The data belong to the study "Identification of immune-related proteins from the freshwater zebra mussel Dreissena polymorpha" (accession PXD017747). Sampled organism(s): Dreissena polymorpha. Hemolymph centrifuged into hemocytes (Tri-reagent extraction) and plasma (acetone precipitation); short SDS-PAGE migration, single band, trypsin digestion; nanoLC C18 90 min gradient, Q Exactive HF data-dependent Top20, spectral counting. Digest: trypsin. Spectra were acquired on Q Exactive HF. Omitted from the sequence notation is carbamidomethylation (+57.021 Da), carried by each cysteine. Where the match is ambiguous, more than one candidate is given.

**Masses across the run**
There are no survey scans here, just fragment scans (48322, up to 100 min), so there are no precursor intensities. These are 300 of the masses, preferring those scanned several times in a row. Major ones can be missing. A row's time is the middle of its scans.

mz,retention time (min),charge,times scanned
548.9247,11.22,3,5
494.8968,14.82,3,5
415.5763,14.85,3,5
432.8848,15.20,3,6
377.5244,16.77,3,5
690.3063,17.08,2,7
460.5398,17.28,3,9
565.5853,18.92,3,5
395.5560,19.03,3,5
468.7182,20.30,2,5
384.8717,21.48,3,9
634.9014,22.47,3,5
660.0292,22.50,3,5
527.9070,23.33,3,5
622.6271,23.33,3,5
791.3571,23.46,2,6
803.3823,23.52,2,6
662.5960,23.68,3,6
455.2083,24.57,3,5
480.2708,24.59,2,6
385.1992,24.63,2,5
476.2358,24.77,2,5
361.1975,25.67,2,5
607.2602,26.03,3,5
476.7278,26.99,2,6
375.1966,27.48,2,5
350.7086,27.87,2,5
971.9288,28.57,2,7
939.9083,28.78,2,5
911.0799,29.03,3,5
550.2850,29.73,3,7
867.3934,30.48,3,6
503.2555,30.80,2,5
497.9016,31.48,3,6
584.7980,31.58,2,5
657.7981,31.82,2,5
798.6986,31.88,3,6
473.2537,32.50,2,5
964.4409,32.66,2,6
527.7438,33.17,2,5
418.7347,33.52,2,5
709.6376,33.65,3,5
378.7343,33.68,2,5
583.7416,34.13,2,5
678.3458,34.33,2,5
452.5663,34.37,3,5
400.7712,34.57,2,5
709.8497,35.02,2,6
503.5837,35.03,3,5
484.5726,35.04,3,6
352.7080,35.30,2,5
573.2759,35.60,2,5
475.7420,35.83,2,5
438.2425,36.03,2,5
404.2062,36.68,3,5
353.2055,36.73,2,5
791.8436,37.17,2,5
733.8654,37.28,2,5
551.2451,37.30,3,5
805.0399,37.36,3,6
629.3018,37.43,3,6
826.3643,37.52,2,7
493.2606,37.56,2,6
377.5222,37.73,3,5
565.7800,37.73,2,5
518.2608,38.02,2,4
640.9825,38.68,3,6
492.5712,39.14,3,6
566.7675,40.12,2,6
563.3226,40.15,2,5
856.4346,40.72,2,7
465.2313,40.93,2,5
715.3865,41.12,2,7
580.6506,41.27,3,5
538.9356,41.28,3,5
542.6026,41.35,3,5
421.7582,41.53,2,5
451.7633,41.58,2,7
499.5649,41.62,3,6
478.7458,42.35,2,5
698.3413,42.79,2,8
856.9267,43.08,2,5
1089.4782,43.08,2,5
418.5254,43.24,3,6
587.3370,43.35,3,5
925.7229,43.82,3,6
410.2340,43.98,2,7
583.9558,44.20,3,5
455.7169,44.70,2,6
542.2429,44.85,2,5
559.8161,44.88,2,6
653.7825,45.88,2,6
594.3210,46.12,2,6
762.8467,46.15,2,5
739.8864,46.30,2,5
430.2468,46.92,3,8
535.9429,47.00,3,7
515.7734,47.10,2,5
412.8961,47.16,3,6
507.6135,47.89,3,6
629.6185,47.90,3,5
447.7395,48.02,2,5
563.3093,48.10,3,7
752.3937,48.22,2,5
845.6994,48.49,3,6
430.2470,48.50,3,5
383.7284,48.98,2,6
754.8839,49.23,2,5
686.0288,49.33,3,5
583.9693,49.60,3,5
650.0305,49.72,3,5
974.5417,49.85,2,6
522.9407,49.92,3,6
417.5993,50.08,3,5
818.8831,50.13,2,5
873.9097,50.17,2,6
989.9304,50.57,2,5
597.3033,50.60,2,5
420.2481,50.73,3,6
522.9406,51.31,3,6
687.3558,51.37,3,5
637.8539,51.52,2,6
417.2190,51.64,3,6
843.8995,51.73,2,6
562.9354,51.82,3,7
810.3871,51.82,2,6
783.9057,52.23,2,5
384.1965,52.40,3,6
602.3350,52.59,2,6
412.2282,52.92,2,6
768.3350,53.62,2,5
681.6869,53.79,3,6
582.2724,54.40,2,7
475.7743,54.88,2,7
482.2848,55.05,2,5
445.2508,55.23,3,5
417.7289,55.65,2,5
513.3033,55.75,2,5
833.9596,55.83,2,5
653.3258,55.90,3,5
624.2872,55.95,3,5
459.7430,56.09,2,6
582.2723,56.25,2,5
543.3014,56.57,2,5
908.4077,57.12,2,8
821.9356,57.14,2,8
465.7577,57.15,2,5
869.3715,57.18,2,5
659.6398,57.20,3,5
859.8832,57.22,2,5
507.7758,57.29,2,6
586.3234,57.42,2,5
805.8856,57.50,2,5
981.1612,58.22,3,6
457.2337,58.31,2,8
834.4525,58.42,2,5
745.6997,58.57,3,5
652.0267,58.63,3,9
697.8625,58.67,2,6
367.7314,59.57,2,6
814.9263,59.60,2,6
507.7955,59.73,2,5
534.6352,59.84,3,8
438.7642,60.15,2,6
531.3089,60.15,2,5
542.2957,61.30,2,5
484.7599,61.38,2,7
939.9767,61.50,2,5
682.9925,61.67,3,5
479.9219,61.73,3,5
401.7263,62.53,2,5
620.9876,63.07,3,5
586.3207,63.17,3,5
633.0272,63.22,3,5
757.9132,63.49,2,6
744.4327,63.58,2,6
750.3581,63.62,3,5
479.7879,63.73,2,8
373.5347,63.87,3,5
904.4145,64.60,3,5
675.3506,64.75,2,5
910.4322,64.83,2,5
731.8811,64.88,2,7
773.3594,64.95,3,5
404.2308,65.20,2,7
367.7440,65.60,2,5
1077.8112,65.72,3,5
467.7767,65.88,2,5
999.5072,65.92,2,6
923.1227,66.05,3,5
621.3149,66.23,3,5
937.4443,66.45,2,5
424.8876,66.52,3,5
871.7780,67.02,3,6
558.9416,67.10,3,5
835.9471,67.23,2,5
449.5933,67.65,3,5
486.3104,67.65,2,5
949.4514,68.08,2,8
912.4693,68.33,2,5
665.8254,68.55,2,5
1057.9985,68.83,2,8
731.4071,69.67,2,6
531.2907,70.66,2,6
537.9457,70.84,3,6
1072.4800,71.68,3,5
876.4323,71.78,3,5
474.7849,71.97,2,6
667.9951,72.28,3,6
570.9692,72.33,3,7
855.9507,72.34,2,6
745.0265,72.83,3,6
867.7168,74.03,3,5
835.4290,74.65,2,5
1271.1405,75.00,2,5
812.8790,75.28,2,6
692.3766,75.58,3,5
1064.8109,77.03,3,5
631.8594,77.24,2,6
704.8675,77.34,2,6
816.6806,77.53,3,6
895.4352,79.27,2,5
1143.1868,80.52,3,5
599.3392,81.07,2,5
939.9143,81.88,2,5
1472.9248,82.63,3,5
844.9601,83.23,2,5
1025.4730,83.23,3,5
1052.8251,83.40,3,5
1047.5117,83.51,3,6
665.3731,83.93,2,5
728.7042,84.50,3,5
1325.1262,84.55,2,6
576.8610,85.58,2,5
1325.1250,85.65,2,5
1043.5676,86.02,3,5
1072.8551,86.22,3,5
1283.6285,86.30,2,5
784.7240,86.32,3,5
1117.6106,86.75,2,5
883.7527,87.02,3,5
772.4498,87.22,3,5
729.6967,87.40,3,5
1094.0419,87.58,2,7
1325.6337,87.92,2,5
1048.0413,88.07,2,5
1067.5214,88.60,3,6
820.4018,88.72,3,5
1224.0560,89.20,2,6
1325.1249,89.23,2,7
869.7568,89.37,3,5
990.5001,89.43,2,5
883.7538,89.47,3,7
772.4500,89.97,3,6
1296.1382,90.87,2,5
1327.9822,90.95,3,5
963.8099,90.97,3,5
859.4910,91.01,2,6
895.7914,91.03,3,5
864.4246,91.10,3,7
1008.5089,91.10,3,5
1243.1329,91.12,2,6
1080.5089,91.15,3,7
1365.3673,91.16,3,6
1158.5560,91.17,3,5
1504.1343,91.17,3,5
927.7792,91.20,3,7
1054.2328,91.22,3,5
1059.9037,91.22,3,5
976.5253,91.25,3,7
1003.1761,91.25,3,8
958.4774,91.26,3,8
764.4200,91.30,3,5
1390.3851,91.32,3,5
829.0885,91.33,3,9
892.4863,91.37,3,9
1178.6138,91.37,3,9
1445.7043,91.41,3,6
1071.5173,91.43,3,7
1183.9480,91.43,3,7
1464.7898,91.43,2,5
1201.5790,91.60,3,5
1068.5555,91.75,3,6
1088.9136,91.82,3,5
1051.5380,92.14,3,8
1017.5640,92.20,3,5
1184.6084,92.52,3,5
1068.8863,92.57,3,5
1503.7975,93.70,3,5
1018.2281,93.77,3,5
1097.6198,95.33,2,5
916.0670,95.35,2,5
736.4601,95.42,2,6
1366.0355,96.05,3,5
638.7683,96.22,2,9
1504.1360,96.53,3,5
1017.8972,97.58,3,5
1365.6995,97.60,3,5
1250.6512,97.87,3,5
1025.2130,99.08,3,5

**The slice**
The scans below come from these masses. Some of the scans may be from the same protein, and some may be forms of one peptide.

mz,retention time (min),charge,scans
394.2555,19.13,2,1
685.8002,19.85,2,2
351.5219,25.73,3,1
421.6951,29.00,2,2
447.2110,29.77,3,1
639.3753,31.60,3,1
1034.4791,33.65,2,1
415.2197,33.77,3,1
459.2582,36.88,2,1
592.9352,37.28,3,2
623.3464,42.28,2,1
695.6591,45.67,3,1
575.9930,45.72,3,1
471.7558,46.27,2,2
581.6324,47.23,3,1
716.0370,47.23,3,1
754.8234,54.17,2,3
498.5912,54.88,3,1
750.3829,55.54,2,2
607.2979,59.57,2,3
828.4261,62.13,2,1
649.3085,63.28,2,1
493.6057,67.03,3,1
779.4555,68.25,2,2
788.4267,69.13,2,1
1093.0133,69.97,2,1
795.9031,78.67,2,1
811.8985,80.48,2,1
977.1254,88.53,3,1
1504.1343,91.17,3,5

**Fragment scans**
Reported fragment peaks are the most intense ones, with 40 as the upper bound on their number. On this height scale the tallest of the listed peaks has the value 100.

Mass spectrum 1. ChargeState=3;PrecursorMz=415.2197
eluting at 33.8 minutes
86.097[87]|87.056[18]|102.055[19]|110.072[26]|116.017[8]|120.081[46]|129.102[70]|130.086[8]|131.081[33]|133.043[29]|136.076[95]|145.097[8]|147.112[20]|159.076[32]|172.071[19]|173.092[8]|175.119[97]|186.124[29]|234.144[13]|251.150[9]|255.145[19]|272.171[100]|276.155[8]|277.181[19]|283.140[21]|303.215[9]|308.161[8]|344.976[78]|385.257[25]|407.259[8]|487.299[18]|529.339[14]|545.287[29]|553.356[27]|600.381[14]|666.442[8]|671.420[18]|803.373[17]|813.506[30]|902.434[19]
Matched peaks: 175.119 [y1], 272.171 [y2], 385.257 [y3], 545.287 [y4], 803.373 [y6], 902.434 [y7], 255.145 [y2-NH3], 87.056 [a1], 186.124 [a2], 86.097 [imm. L/I], 102.055 [imm. E], 133.043 [imm. C(cam)]
Candidate: NVKVEECLPR (prob. 95%)

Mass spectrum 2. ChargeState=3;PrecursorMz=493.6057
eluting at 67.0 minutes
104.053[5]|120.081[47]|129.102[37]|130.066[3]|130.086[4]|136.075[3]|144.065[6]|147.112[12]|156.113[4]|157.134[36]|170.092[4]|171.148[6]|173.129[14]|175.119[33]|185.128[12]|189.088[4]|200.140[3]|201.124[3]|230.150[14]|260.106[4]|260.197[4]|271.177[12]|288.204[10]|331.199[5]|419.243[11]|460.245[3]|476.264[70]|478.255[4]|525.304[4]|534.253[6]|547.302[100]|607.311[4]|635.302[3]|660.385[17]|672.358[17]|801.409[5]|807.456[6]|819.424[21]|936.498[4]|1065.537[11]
Matched peaks: 175.119 [y1], 288.204 [y2], 419.243 [y3], 476.264 [y4], 547.302 [y5], 660.385 [y6], 807.456 [y7], 936.498 [y8], 1065.537 [y9], 185.128 [b2], 672.358 [b6], 819.424 [b7], 271.177 [y2-NH3], 525.304 [b5-H2O], 801.409 [b7-H2O], 157.134 [a2], 230.150 [internal-TK], 260.106 [internal-AGM], 534.253 [internal-KEEF], 104.053 [imm. M], 120.081 [imm. F]
Candidate: ALTKEEFLAGMLR (prob. 99%)

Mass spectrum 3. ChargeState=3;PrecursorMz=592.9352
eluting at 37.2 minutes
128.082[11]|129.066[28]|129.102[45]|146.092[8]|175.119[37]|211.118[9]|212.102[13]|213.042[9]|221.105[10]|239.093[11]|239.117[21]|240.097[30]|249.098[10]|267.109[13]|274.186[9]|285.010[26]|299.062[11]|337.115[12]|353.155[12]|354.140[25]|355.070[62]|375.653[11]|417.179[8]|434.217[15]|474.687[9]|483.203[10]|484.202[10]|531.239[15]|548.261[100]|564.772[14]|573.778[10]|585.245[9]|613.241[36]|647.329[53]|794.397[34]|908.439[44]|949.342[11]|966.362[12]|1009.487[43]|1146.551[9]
Matched peaks: 175.119 [y1], 274.186 [y2], 434.217 [y3], 548.261 [y4], 647.329 [y5], 794.397 [y6], 908.439 [y7], 1009.487 [y8], 1146.551 [y9], 573.778 [y9++], 531.239 [y4-NH3], 564.772 [y9-H2O++], 240.097 [b2-NH3], 353.155 [b3-H2O], 354.140 [b3-NH3], 484.202 [b4-H2O], 613.241 [b5-H2O], 375.653 [b6-H2O++], 483.203 [b8-H2O++], 249.098 [internal-EH-H2O], 267.109 [internal-EH]
Candidate: QQNMEHTNFVNCVR (prob. 99%)

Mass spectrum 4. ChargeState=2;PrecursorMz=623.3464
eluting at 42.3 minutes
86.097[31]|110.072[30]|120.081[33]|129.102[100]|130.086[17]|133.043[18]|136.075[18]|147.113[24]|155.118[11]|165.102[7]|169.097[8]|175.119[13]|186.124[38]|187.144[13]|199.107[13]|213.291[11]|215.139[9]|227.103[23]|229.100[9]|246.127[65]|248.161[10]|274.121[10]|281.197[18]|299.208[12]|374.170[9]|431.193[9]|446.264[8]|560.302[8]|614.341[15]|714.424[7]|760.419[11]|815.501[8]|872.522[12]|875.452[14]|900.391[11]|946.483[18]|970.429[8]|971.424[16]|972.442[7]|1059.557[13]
Matched peaks: 147.113 [y1], 446.264 [y4], 560.302 [y5], 760.419 [y7], 875.452 [y8], 946.483 [y9], 1059.557 [y10], 186.124 [b2], 299.208 [b3], 129.102 [y1-H2O], 130.086 [y1-NH3], 169.097 [b2-NH3], 281.197 [b3-H2O], 86.097 [imm. L/I]
Candidate: GKLADSLNGLEK selected as M+1 (prob. 99%)

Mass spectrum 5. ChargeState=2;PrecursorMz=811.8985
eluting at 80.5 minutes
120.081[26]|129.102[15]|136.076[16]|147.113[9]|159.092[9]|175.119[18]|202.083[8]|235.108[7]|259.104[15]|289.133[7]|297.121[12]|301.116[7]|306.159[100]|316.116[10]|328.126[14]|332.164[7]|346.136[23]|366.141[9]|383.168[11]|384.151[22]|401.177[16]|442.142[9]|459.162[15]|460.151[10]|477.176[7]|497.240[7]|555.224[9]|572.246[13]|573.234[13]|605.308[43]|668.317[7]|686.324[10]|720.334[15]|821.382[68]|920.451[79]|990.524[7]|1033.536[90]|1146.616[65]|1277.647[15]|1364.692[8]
Matched peaks: 175.119 [y1], 605.308 [y5], 720.334 [y6], 821.382 [y7], 920.451 [y8], 1033.536 [y9], 1146.616 [y10], 1364.692 [y12], 259.104 [b3], 346.136 [b4], 477.176 [b5], 328.126 [b4-H2O], 459.162 [b5-H2O], 460.151 [b5-NH3], 572.246 [b6-H2O], 573.234 [b6-NH3], 686.324 [b7-NH3], 202.083 [internal-NS], 332.164 [internal-SML]
Candidate: SGNSMLLVTDP[Oxidation]LGM[Oxidation]R (prob. 70%)

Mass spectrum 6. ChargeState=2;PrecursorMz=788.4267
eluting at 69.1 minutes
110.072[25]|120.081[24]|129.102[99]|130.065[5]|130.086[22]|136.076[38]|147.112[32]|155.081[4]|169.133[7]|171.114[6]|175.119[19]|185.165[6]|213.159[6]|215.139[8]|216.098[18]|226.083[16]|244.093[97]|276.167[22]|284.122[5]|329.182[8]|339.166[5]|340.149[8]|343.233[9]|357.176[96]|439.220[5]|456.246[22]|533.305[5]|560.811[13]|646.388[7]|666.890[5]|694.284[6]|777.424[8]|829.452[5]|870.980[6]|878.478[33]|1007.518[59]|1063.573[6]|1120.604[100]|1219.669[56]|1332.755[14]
Matched peaks: 175.119 [y1], 276.167 [y2], 533.305 [y4], 646.388 [y5], 777.424 [y6], 878.478 [y7], 1007.518 [y8], 1120.604 [y9], 560.811 [y9++], 1219.669 [y10], 1332.755 [y11], 244.093 [b2], 357.176 [b3], 456.246 [b4], 226.083 [b2-H2O], 339.166 [b3-H2O], 340.149 [b3-NH3], 439.220 [b4-NH3], 216.098 [a2], 329.182 [a3], 185.165 [internal-LV-CO], 213.159 [internal-LV]
Candidate: NELVIETMLKETR (prob. 99%)

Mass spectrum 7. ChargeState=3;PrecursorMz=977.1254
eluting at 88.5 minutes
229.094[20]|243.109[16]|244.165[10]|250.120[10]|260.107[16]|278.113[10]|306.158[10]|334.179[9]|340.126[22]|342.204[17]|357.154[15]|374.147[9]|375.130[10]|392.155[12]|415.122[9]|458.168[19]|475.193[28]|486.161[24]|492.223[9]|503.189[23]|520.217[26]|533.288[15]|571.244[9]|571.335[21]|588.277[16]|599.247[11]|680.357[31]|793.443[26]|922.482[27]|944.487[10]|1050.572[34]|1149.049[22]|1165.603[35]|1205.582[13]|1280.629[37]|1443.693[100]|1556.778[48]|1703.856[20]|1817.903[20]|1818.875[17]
Matched peaks: 306.158 [y2], 533.288 [y4], 680.357 [y5], 793.443 [y6], 922.482 [y7], 1050.572 [y8], 1165.603 [y9], 1280.629 [y10], 1443.693 [y11], 1556.778 [y12], 1703.856 [y13], 1817.903 [y14], 1149.049 [y18++], 1205.582 [y19++], 243.109 [b3], 357.154 [b4], 520.217 [b5], 340.126 [b4-NH3], 503.189 [b5-NH3], 492.223 [a5], 229.094 [internal-NN], 250.120 [internal-NY-CO], 260.107 [internal-MQ], 278.113 [internal-NY], 334.179 [internal-YIG], 374.147 [internal-MQN], 392.155 [internal-NNY]
Candidate: GANNYIGYMQNFIYDDKEIFNLMR (prob. 99%)

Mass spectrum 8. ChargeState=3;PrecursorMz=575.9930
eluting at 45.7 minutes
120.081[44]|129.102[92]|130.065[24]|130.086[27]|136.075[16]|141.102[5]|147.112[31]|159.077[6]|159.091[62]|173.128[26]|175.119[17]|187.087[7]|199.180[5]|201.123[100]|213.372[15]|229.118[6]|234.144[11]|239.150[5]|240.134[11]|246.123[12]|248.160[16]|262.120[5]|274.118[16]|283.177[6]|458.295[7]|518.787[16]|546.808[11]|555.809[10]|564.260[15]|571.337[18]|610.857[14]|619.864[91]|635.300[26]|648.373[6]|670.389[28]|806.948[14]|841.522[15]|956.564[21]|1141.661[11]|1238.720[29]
Matched peaks: 147.112 [y1], 248.160 [y2], 458.295 [y4], 841.522 [y7], 956.564 [y8], 1141.661 [y10], 571.337 [y10++], 1238.720 [y11], 619.864 [y11++], 670.389 [y12++], 806.948 [y14++], 201.123 [b2], 129.102 [y1-H2O], 130.086 [y1-NH3], 610.857 [y11-H2O++], 173.128 [a2], 246.123 [internal-SW-CO], 274.118 [internal-SW], 283.177 [internal-PGK], 159.091 [imm. W]
Candidate: ISWTPGKDNLRPITK (prob. 99%)

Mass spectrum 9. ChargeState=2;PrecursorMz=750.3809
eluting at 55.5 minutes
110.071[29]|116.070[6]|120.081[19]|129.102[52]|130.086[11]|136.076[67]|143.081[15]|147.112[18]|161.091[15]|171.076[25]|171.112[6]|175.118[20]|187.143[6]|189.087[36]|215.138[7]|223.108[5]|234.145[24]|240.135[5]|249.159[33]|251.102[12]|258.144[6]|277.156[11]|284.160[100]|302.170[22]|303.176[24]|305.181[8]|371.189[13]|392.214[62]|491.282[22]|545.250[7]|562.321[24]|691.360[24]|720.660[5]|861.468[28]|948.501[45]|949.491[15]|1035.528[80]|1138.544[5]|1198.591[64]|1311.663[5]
Matched peaks: 147.112 [y1], 234.145 [y2], 305.181 [y3], 392.214 [y4], 491.282 [y5], 562.321 [y6], 691.360 [y7], 861.468 [y9], 948.501 [y10], 1035.528 [y11], 1198.591 [y12], 1311.663 [y13], 189.087 [b2], 302.170 [b3], 129.102 [y1-H2O], 130.086 [y1-NH3], 171.076 [b2-H2O], 284.160 [b3-H2O], 161.091 [a2], 171.112 [internal-GL], 187.143 [internal-TI-CO], 215.138 [internal-TI], 223.108 [internal-YS-CO], 240.135 [internal-SGL-H2O], 249.159 [internal-IY-CO], 251.102 [internal-YS], 258.144 [internal-SGL], 277.156 [internal-IY], 371.189 [internal-GLEA], 136.076 [imm. Y]
Candidate: STIYSSGLEAVSASK (prob. 99%)

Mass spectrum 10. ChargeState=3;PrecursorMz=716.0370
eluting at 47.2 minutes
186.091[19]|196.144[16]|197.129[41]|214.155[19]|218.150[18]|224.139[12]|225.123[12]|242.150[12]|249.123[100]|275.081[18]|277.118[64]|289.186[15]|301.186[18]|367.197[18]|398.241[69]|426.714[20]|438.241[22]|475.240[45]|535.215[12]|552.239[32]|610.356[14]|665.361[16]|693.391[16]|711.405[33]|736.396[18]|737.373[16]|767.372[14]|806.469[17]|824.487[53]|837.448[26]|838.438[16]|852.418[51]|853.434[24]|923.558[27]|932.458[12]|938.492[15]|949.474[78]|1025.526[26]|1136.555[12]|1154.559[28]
Matched peaks: 301.186 [y3], 398.241 [y4], 852.418 [y8], 426.714 [y8++], 949.474 [y9], 475.240 [y9++], 610.356 [b6], 711.405 [b7], 824.487 [b8], 923.558 [b9], 693.391 [b7-H2O], 806.469 [b8-H2O], 275.081 [internal-CN], 552.239 [internal-PPENN]
Candidate: KPAEALTLVCNPPENNPPGK (prob. 90%)

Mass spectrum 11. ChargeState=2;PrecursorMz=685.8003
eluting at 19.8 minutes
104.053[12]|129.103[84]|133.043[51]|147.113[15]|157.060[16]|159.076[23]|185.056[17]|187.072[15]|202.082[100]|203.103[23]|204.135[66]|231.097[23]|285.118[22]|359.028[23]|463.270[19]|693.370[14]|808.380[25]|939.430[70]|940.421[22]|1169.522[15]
Matched peaks: 147.113 [y1], 204.135 [y2], 463.270 [y4], 693.370 [y6], 808.380 [y7], 939.430 [y8], 1169.522 [y10], 202.082 [b2], 129.103 [y1-H2O], 185.056 [b2-NH3], 285.118 [b3-H2O], 203.103 [internal-TE-CO], 231.097 [internal-TE], 104.053 [imm. M]
Candidate: SNTEMDTEMKGK (prob. 99%)

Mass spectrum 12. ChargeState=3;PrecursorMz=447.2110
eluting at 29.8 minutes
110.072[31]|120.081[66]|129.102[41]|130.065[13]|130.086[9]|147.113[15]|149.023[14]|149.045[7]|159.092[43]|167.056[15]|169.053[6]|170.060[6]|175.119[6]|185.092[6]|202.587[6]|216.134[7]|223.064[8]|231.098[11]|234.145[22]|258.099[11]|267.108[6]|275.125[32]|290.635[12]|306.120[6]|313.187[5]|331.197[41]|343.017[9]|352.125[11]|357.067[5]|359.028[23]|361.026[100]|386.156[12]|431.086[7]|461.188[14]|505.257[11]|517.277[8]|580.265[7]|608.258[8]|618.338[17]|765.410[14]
Matched peaks: 147.113 [y1], 234.145 [y2], 331.197 [y3], 517.277 [y4], 275.125 [b2], 202.587 [b3++], 461.188 [b4], 231.098 [b4++], 608.258 [b5], 129.102 [y1-H2O], 130.086 [y1-NH3], 216.134 [y2-H2O], 313.187 [y3-H2O], 386.156 [b3-H2O], 580.265 [a5], 185.092 [internal-PS], 267.108 [internal-HE], 110.072 [imm. H], 120.081 [imm. F], 159.092 [imm. W]
Candidate: HHEGFTNWPSK (prob. 99%)

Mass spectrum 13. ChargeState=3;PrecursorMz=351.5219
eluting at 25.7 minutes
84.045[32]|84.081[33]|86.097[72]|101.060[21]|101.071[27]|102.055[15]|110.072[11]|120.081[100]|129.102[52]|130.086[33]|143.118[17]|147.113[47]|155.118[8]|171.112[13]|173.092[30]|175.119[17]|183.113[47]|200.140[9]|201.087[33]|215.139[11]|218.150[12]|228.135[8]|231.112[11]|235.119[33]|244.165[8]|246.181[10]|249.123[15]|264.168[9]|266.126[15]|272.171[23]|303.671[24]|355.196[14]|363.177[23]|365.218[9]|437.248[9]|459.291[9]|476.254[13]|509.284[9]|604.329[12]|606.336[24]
Matched peaks: 147.113 [y1], 244.165 [y2], 509.284 [y4], 606.336 [y5], 303.671 [y5++], 171.112 [b2], 129.102 [y1-H2O], 130.086 [y1-NH3], 355.196 [y3-NH3], 143.118 [a2], 363.177 [internal-PHQ], 84.045 [imm. E-H2O], 84.081 [imm. K-NH3], 101.071 [imm. Q], 102.055 [imm. E], 110.072 [imm. H], 120.081 [imm. F]
Candidate: VAEFPHQPK (prob. 99%)

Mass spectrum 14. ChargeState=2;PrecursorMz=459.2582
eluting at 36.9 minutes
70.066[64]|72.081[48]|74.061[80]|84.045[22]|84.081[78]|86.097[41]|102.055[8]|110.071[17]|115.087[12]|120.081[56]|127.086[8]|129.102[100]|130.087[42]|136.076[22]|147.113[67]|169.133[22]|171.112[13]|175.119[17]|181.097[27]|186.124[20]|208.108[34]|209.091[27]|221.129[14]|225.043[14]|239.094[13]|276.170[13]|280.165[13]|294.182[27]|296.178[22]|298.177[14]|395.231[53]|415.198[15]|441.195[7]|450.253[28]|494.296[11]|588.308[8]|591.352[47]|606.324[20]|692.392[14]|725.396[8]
Matched peaks: 147.113 [y1], 294.182 [y2], 395.231 [y3], 494.296 [y4], 591.352 [y5], 296.178 [y5++], 692.392 [y6], 129.102 [y1-H2O], 130.087 [y1-NH3], 276.170 [y2-H2O], 208.108 [b2-H2O], 209.091 [b2-NH3], 606.324 [b6-H2O], 450.253 [precursor-H2O++], 280.165 [internal-TPV-H2O], 298.177 [internal-TPV], 70.066 [imm. P], 72.081 [imm. V], 74.061 [imm. T], 84.045 [imm. Q-NH3], 84.081 [imm. K-NH3], 120.081 [imm. F]
Candidate: QPTPVTFK (prob. 99%)

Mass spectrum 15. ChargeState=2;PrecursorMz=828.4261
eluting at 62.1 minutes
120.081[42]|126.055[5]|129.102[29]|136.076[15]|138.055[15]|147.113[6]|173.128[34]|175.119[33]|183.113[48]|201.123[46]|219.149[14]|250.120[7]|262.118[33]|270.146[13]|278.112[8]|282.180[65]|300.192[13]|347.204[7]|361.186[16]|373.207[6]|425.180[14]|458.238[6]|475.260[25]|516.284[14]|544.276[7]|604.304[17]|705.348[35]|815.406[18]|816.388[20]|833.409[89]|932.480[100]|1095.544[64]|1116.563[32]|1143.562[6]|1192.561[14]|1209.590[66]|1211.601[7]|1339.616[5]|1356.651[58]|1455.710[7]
Matched peaks: 175.119 [y1], 361.186 [y3], 932.480 [y8], 1095.544 [y9], 1209.590 [y10], 1356.651 [y11], 1455.710 [y12], 201.123 [b2], 300.192 [b3], 1192.561 [y10-NH3], 1339.616 [y11-NH3], 183.113 [b2-H2O], 282.180 [b3-H2O], 544.276 [b5-NH3], 173.128 [a2], 250.120 [internal-NY-CO], 262.118 [internal-FN], 278.112 [internal-NY], 425.180 [internal-FNY], 120.081 [imm. F], 136.076 [imm. Y]
Candidate: VTVFNYIDSQKDAR (prob. 99%)

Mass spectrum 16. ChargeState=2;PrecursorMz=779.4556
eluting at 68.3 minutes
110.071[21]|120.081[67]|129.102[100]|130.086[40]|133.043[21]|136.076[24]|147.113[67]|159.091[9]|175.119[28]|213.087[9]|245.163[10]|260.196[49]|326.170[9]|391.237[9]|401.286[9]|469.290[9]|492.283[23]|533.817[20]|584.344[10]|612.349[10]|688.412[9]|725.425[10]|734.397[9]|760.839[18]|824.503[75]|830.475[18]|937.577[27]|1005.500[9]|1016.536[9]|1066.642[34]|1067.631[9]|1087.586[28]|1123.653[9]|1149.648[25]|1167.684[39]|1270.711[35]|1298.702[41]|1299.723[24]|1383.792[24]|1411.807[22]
Matched peaks: 147.113 [y1], 260.196 [y2], 391.237 [y3], 492.283 [y4], 734.397 [y6], 612.349 [b5], 725.425 [b6], 824.503 [b7], 937.577 [b8], 469.290 [b8++], 1066.642 [b9], 533.817 [b9++], 1167.684 [b10], 584.344 [b10++], 1298.702 [b11], 1411.807 [b12], 129.102 [y1-H2O], 130.086 [y1-NH3], 1149.648 [b10-H2O], 1270.711 [a11]
Candidate: VLRNELVIETMLK (prob. 95%)

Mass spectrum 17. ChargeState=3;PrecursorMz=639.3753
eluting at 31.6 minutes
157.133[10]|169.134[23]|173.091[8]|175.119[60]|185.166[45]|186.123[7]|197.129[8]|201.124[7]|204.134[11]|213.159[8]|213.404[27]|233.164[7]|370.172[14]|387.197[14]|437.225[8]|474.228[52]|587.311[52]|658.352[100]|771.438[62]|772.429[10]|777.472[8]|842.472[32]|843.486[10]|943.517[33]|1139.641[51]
Matched peaks: 175.119 [y1], 387.197 [y3], 474.228 [y4], 587.311 [y5], 658.352 [y6], 771.438 [y7], 842.472 [y8], 943.517 [y9], 1139.641 [y11], 213.159 [b2], 777.472 [b7], 370.172 [y3-NH3], 843.486 [y16-H2O++], 185.166 [a2], 169.134 [internal-PV-CO], 173.091 [internal-TA], 186.123 [internal-KG], 197.129 [internal-PV], 201.124 [internal-VT], 437.225 [internal-KGHN]
Candidate: VLKGHNKPVTALALSPDR (prob. 99%)

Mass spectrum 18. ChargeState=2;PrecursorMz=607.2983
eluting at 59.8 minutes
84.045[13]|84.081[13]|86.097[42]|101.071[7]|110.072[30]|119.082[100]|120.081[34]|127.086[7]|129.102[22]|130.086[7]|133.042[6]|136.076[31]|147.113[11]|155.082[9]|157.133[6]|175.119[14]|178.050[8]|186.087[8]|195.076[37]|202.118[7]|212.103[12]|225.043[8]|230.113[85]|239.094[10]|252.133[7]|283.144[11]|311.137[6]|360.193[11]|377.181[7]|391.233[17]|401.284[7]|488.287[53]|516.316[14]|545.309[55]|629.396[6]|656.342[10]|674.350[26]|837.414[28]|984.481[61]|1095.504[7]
Matched peaks: 147.113 [y1], 391.233 [y3], 488.287 [y4], 545.309 [y5], 674.350 [y6], 837.414 [y7], 984.481 [y8], 230.113 [b2], 377.181 [b3], 129.102 [y1-H2O], 130.086 [y1-NH3], 656.342 [y6-H2O], 1095.504 [y9-NH3], 212.103 [b2-H2O], 202.118 [a2], 127.086 [internal-GP-CO], 155.082 [internal-GP], 252.133 [internal-GPP], 283.144 [internal-FY-CO], 311.137 [internal-FY], 84.045 [imm. E-H2O], 84.081 [imm. K-NH3], 101.071 [imm. Q], 120.081 [imm. F], 136.076 [imm. Y]
Candidate: TQFYEGPPFK (prob. 99%)

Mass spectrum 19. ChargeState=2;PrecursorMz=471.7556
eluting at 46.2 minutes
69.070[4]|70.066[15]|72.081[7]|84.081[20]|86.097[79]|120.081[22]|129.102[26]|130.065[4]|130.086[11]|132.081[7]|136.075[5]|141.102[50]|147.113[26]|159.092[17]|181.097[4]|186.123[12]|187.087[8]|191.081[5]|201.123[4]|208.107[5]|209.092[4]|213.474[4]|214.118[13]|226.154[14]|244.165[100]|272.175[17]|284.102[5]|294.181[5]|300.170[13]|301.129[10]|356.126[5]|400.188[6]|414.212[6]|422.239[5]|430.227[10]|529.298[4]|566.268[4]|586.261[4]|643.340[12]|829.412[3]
Matched peaks: 147.113 [y1], 244.165 [y2], 430.227 [y4], 529.298 [y5], 643.340 [y6], 829.412 [y7], 300.170 [b2], 414.212 [b3], 129.102 [y1-H2O], 130.086 [y1-NH3], 226.154 [y2-H2O], 272.175 [a2], 186.123 [internal-NV-CO], 214.118 [internal-NV], 301.129 [internal-WN], 70.066 [imm. P], 72.081 [imm. V], 84.081 [imm. K-NH3], 86.097 [imm. L/I], 159.092 [imm. W]
Candidate: IWNVADPK (prob. 99%)

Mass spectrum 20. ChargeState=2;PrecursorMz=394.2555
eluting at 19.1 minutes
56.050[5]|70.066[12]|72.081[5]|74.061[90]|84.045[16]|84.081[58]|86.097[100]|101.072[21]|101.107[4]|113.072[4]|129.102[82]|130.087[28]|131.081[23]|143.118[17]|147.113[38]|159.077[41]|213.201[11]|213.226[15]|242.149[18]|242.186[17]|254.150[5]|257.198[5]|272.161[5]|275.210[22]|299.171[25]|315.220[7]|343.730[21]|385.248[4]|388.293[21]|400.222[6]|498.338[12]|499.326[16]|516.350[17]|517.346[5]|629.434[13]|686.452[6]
Matched peaks: 147.113 [y1], 275.210 [y2], 388.293 [y3], 516.350 [y4], 629.434 [y5], 315.220 [y5++], 686.452 [y6], 343.730 [y6++], 159.077 [b2], 272.161 [b3], 400.222 [b4], 129.102 [y1-H2O], 130.087 [y1-NH3], 257.198 [y2-H2O], 498.338 [y4-H2O], 499.326 [y4-NH3], 254.150 [b3-H2O], 74.061 [a1], 131.081 [a2], 385.248 [precursor-H2O++], 242.149 [internal-LQ], 242.186 [internal-LK], 299.171 [internal-GLQ], 84.045 [imm. Q-NH3], 84.081 [imm. K-NH3], 86.097 [imm. L/I], 101.072 [imm. Q], 101.107 [imm. K]
Candidate: TGLQLKK (prob. 99%)

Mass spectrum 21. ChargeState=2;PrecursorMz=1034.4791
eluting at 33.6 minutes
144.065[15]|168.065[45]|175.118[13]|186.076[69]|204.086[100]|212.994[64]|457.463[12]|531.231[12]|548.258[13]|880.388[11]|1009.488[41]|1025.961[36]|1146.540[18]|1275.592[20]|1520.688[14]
Compared with scan 3, this peptide measures about 291.16 Da heavier. Recurring here: scan 3's y1, y4, y8 and y9.
Matched peaks: 175.118 [y1], 548.258 [y4], 1009.488 [y8], 1146.540 [y9], 1275.592 [y10], 1520.688 [b12], 531.231 [y4-NH3], 880.388 [y14-NH3++], 1025.961 [precursor-NH3++]
Candidate: YKQQNMEHTNFVNCVR (prob. 90%)

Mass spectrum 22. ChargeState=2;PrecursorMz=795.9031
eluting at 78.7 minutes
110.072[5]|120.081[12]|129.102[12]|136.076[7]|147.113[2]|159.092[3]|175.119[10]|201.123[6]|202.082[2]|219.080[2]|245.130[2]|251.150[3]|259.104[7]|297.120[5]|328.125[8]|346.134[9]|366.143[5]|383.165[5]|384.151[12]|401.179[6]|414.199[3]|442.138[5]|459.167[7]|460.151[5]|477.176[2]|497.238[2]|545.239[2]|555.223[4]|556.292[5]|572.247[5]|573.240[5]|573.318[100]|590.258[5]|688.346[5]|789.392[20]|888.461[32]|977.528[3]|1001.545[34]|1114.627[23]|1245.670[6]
Matched peaks: 175.119 [y1], 573.318 [y5], 688.346 [y6], 789.392 [y7], 888.461 [y8], 1001.545 [y9], 1114.627 [y10], 1245.670 [y11], 259.104 [b3], 346.134 [b4], 477.176 [b5], 590.258 [b6], 556.292 [y5-NH3], 328.125 [b4-H2O], 459.167 [b5-H2O], 460.151 [b5-NH3], 572.247 [b6-H2O], 201.123 [internal-VT], 202.082 [internal-NS], 219.080 [internal-SM], 245.130 [internal-ML]
Candidate: SGNSMLLVTDPLGMR (prob. 99%)

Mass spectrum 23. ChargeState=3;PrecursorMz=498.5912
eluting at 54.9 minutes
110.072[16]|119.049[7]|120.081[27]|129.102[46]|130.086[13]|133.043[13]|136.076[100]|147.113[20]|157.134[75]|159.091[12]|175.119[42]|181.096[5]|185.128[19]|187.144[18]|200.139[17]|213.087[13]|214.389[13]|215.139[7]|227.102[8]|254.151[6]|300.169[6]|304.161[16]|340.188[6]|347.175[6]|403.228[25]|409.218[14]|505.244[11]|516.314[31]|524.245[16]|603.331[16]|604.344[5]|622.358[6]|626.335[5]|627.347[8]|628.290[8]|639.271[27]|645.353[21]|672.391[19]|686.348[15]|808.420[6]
Matched peaks: 175.119 [y1], 304.161 [y2], 403.228 [y3], 516.314 [y4], 645.353 [y5], 808.420 [y6], 200.139 [b2], 347.175 [b3], 686.348 [b6], 627.347 [y5-H2O], 622.358 [b6-CH4SO], 340.188 [internal-PEL], 136.076 [imm. Y]
Candidate: KAM[Oxidation]PELYELVER (prob. 90%)

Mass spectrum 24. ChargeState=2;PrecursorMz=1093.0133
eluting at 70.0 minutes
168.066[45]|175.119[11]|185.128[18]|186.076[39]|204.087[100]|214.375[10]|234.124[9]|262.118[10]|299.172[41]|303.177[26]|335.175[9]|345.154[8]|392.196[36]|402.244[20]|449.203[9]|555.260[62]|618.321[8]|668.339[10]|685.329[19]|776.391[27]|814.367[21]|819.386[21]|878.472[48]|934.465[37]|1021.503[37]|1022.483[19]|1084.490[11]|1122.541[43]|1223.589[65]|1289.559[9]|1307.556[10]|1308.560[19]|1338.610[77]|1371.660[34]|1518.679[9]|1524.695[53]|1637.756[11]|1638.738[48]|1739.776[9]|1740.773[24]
Matched peaks: 175.119 [y1], 303.177 [y3], 402.244 [y4], 618.321 [y6], 776.391 [y8], 934.465 [y10], 1021.503 [y11], 1122.541 [y12], 1223.589 [y13], 1338.610 [y14], 1524.695 [y15], 1638.738 [y16], 1739.776 [y17], 185.128 [b2], 299.172 [b3], 1084.490 [precursor-NH3++], 234.124 [internal-NF-CO], 262.118 [internal-NF]
Candidate: ALNFTNWDTTSGTGTSEVGAR (prob. 99%)

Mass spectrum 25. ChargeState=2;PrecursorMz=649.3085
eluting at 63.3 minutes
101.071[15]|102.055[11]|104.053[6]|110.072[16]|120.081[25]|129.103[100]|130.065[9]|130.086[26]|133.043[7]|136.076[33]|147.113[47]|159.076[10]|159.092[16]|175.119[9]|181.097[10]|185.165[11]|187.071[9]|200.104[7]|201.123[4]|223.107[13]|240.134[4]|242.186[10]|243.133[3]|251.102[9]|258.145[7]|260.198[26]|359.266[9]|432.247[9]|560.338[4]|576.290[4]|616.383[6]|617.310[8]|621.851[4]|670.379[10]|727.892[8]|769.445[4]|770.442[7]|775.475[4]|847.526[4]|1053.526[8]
Matched peaks: 147.113 [y1], 260.198 [y2], 359.266 [y3], 616.383 [y5], 1053.526 [y8], 129.103 [y1-H2O], 130.086 [y1-NH3], 242.186 [y2-H2O], 181.097 [b2-CH4SO], 617.310 [precursor-CH4SO++], 104.053 [imm. M], 133.043 [imm. C(cam)], 136.076 [imm. Y], 159.092 [imm. W]
Candidate: M[Oxidation]PCNYAWVLK (prob. 99%)

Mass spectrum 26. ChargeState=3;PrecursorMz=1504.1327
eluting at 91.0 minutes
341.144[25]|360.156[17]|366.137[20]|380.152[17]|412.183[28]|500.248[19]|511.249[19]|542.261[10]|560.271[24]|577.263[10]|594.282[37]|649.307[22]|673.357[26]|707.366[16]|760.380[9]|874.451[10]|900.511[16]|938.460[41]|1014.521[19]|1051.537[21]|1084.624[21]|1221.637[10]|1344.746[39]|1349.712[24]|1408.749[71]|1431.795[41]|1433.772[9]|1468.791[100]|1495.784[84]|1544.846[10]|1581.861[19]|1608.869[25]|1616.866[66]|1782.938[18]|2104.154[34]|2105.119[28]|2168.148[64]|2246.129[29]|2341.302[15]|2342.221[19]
Matched peaks: no ion series assigned
Candidate: unassigned

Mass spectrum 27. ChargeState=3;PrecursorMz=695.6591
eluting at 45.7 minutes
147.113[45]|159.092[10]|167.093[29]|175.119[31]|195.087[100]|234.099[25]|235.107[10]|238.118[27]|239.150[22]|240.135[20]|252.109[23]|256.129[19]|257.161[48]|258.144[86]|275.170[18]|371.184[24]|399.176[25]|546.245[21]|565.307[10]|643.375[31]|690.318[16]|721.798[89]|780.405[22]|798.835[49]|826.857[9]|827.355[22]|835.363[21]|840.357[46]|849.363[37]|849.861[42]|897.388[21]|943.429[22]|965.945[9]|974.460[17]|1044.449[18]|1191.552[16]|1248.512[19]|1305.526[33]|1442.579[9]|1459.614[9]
Matched peaks: 147.113 [y1], 275.170 [y2], 643.375 [y6], 974.460 [y17++], 195.087 [b2], 252.109 [b3], 399.176 [b4], 546.245 [b5], 1442.579 [b12], 721.798 [b12++], 798.835 [b14++], 849.363 [b15++], 257.161 [y2-H2O], 258.144 [y2-NH3], 965.945 [y17-NH3++], 234.099 [b3-H2O], 840.357 [b15-H2O++], 897.388 [b16-NH3++], 167.093 [a2], 371.184 [a4], 235.107 [internal-FS], 238.118 [internal-PGT-H2O], 256.129 [internal-PGT], 849.861 [b15++ isotope]
Candidate: HGGFFSCTDRYNPGTLQK (prob. 99%)

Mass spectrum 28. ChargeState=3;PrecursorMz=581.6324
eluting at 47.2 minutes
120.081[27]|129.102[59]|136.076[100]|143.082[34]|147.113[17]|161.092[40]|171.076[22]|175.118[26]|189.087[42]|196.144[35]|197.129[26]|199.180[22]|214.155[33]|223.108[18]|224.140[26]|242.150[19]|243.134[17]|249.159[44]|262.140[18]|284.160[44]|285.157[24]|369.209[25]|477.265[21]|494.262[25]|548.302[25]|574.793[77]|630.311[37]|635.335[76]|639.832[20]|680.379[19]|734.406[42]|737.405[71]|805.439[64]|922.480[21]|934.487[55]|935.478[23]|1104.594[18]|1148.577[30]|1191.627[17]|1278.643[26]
Compared with scan 9, this peptide measures about 243.13 Da heavier. Shared peaks include scan 9's b2 and y1. Moved by the same mass: scan 9's y2 to 477.265 (y4 here), y3 to 548.302 (y5 here), y4 to 635.335 (y6 here), y5 to 734.406 (y7 here), y6 to 805.439 (y8 here).
Matched peaks: 147.113 [y1], 262.140 [y2], 477.265 [y4], 548.302 [y5], 635.335 [y6], 734.406 [y7], 805.439 [y8], 934.487 [y9], 1104.594 [y11], 1191.627 [y12], 1278.643 [y13], 639.832 [y13++], 189.087 [b2], 129.102 [y1-H2O], 171.076 [b2-H2O], 284.160 [b3-H2O], 161.092 [a2], 243.134 [internal-LE], 136.076 [imm. Y]
Candidate: STIYSSGLEAVSASKDK (prob. 99%)

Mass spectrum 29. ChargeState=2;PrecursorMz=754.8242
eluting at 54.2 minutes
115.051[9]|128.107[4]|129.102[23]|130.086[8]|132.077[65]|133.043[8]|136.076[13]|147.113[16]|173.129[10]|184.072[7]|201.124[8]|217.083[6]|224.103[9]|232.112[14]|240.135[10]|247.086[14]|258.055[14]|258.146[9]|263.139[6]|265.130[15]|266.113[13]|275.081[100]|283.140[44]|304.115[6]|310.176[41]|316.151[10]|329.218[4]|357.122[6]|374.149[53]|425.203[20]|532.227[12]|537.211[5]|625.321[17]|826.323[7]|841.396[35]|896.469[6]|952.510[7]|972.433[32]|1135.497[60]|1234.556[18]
Matched peaks: 147.113 [y1], 310.176 [y2], 425.203 [y3], 625.321 [y5], 841.396 [y7], 972.433 [y8], 1135.497 [y9], 1234.556 [y10], 275.081 [b2], 374.149 [b3], 537.211 [b4], 129.102 [y1-H2O], 130.086 [y1-NH3], 258.055 [b2-NH3], 357.122 [b3-NH3], 247.086 [a2], 173.129 [internal-SL-CO], 201.124 [internal-SL], 217.083 [internal-SE], 263.139 [internal-VY], 304.115 [internal-SES], 316.151 [internal-SLD], 133.043 [imm. C(cam)], 136.076 [imm. Y]
Candidate: NCVYMSESLDYK (prob. 99%)

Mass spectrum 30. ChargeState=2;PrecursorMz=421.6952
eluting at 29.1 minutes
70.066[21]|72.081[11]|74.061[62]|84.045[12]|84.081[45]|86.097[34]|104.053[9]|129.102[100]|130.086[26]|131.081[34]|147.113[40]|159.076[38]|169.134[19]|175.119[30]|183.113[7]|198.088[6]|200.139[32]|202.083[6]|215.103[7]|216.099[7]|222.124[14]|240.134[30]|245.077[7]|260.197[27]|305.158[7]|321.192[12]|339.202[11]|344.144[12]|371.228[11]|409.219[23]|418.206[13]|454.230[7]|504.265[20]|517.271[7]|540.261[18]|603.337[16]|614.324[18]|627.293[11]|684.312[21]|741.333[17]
Matched peaks: 175.119 [y1], 409.219 [y3], 540.261 [y4], 627.293 [y5], 684.312 [y6], 741.333 [y7], 159.076 [b2], 216.099 [b3], 305.158 [y2-NH3], 198.088 [b3-H2O], 74.061 [a1], 131.081 [a2], 202.083 [internal-GGS], 104.053 [imm. M]
Candidate: TGGSMSFR (prob. 99%)

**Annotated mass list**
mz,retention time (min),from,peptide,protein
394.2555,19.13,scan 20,TGLQLKK,Uncharacterized protein (A0A9D4JFD3)
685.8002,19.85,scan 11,SNTEMDTEMKGK,Uncharacterized protein (A0A9D4JFD3)
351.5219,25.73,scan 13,VAEFPHQPK,Prolyl endopeptidase (A0A9D4S9Z4)
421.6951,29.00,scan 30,TGGSMSFR,Uncharacterized protein (A0A9D4DNF8)
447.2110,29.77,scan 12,HHEGFTNWPSK,alpha-L-fucosidase (A0A9D4J5Y6)
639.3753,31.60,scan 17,VLKGHNKPVTALALSPDR,Actin-interacting protein 1 (A0A9D4BL51)
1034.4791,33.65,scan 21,YKQQNMEHTNFVNCVR,Actin-interacting protein 1 (A0A9D4BL51)
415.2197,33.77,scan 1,NVKVEECLPR,Uncharacterized protein (A0A9D4GJW0)
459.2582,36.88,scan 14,QPTPVTFK,Uncharacterized protein (A0A9D4DNF8)
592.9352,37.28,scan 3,QQNMEHTNFVNCVR,Actin-interacting protein 1 (A0A9D4BL51)
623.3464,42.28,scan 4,GKLADSLNGLEK selected as M+1,Uncharacterized protein (A0A9D4JFD3)
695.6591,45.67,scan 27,HGGFFSCTDRYNPGTLQK,alpha-L-fucosidase (A0A9D4J5Y6)
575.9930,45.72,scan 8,ISWTPGKDNLRPITK,Uncharacterized protein (A0A9D4GJW0)
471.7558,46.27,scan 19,IWNVADPK,Actin-interacting protein 1 (A0A9D4BL51)
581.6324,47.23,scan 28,STIYSSGLEAVSASKDK,Actin-interacting protein 1 (A0A9D4BL51)
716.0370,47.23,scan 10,KPAEALTLVCNPPENNPPGK,Uncharacterized protein (A0A9D4GJW0)
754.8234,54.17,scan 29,NCVYMSESLDYK,C-type lectin domain-containing protein (A0A9D4R7F3)
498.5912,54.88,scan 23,KAM[Oxidation]PELYELVER,alpha-L-fucosidase (A0A9D4J5Y6)
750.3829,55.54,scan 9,STIYSSGLEAVSASK,Actin-interacting protein 1 (A0A9D4BL51)
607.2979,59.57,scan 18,TQFYEGPPFK,Actin-interacting protein 1 (A0A9D4BL51)
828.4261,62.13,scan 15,VTVFNYIDSQKDAR,Uncharacterized protein (A0A9D4J8F8)
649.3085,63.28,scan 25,M[Oxidation]PCNYAWVLK,alpha-L-fucosidase (A0A9D4J5Y6)
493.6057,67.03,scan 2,ALTKEEFLAGMLR,EF-hand domain-containing protein (A0A9D4HJ55)
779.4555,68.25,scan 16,VLRNELVIETMLK,Uncharacterized protein (A0A9D4JFD3)
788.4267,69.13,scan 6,NELVIETMLKETR,Uncharacterized protein (A0A9D4JFD3)
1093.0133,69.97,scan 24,ALNFTNWDTTSGTGTSEVGAR,C-type lectin domain-containing protein (A0A9D4R7F3)
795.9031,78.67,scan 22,SGNSMLLVTDPLGMR,Uncharacterized protein (A0A9D4DNF8)
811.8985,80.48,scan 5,SGNSMLLVTDP[Oxidation]LGM[Oxidation]R (uncertain),"Uncharacterized protein (A0A9D4DNF8), if the peptide is right"
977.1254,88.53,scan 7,GANNYIGYMQNFIYDDKEIFNLMR,Uncharacterized protein (A0A9D4DNF8)
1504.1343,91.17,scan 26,no label,-

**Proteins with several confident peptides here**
- Scans 1, 8 and 10: 3 peptides of Uncharacterized protein (DPMN_120487, A0A9D4GJW0). These scans cover residues 152-171, 629-638 and 642-656 of its 695 residues.
- Scans 3, 9, 17, 18, 19, 21 and 28: 7 peptides of Actin-interacting protein 1 (DPMN_067176, A0A9D4BL51). These scans cover residues 172-197, 260-267 and 318-352 of its 607 residues.
- Scans 4, 6, 11, 16 and 20: 5 peptides of Uncharacterized protein (DPMN_138175, A0A9D4JFD3). These scans cover residues 41-56, 74-97 and 148-154 of its 163 residues.
- Scans 7, 14, 22 and 30: 4 peptides of Uncharacterized protein (DPMN_186528, A0A9D4DNF8). These scans cover residues 252-282 and 607-630 of its 1010 residues. Scan 5 may belong here too.
- Scans 12, 23, 25 and 27: 4 peptides of alpha-L-fucosidase (DPMN_150076, A0A9D4J5Y6). These scans cover residues 108-118, 181-192, 243-260 and 429-438 of its 454 residues.
- Scans 24 and 29: 2 peptides of C-type lectin domain-containing protein (DPMN_099175, A0A9D4R7F3). These scans cover residues 43-75 of its 93 residues.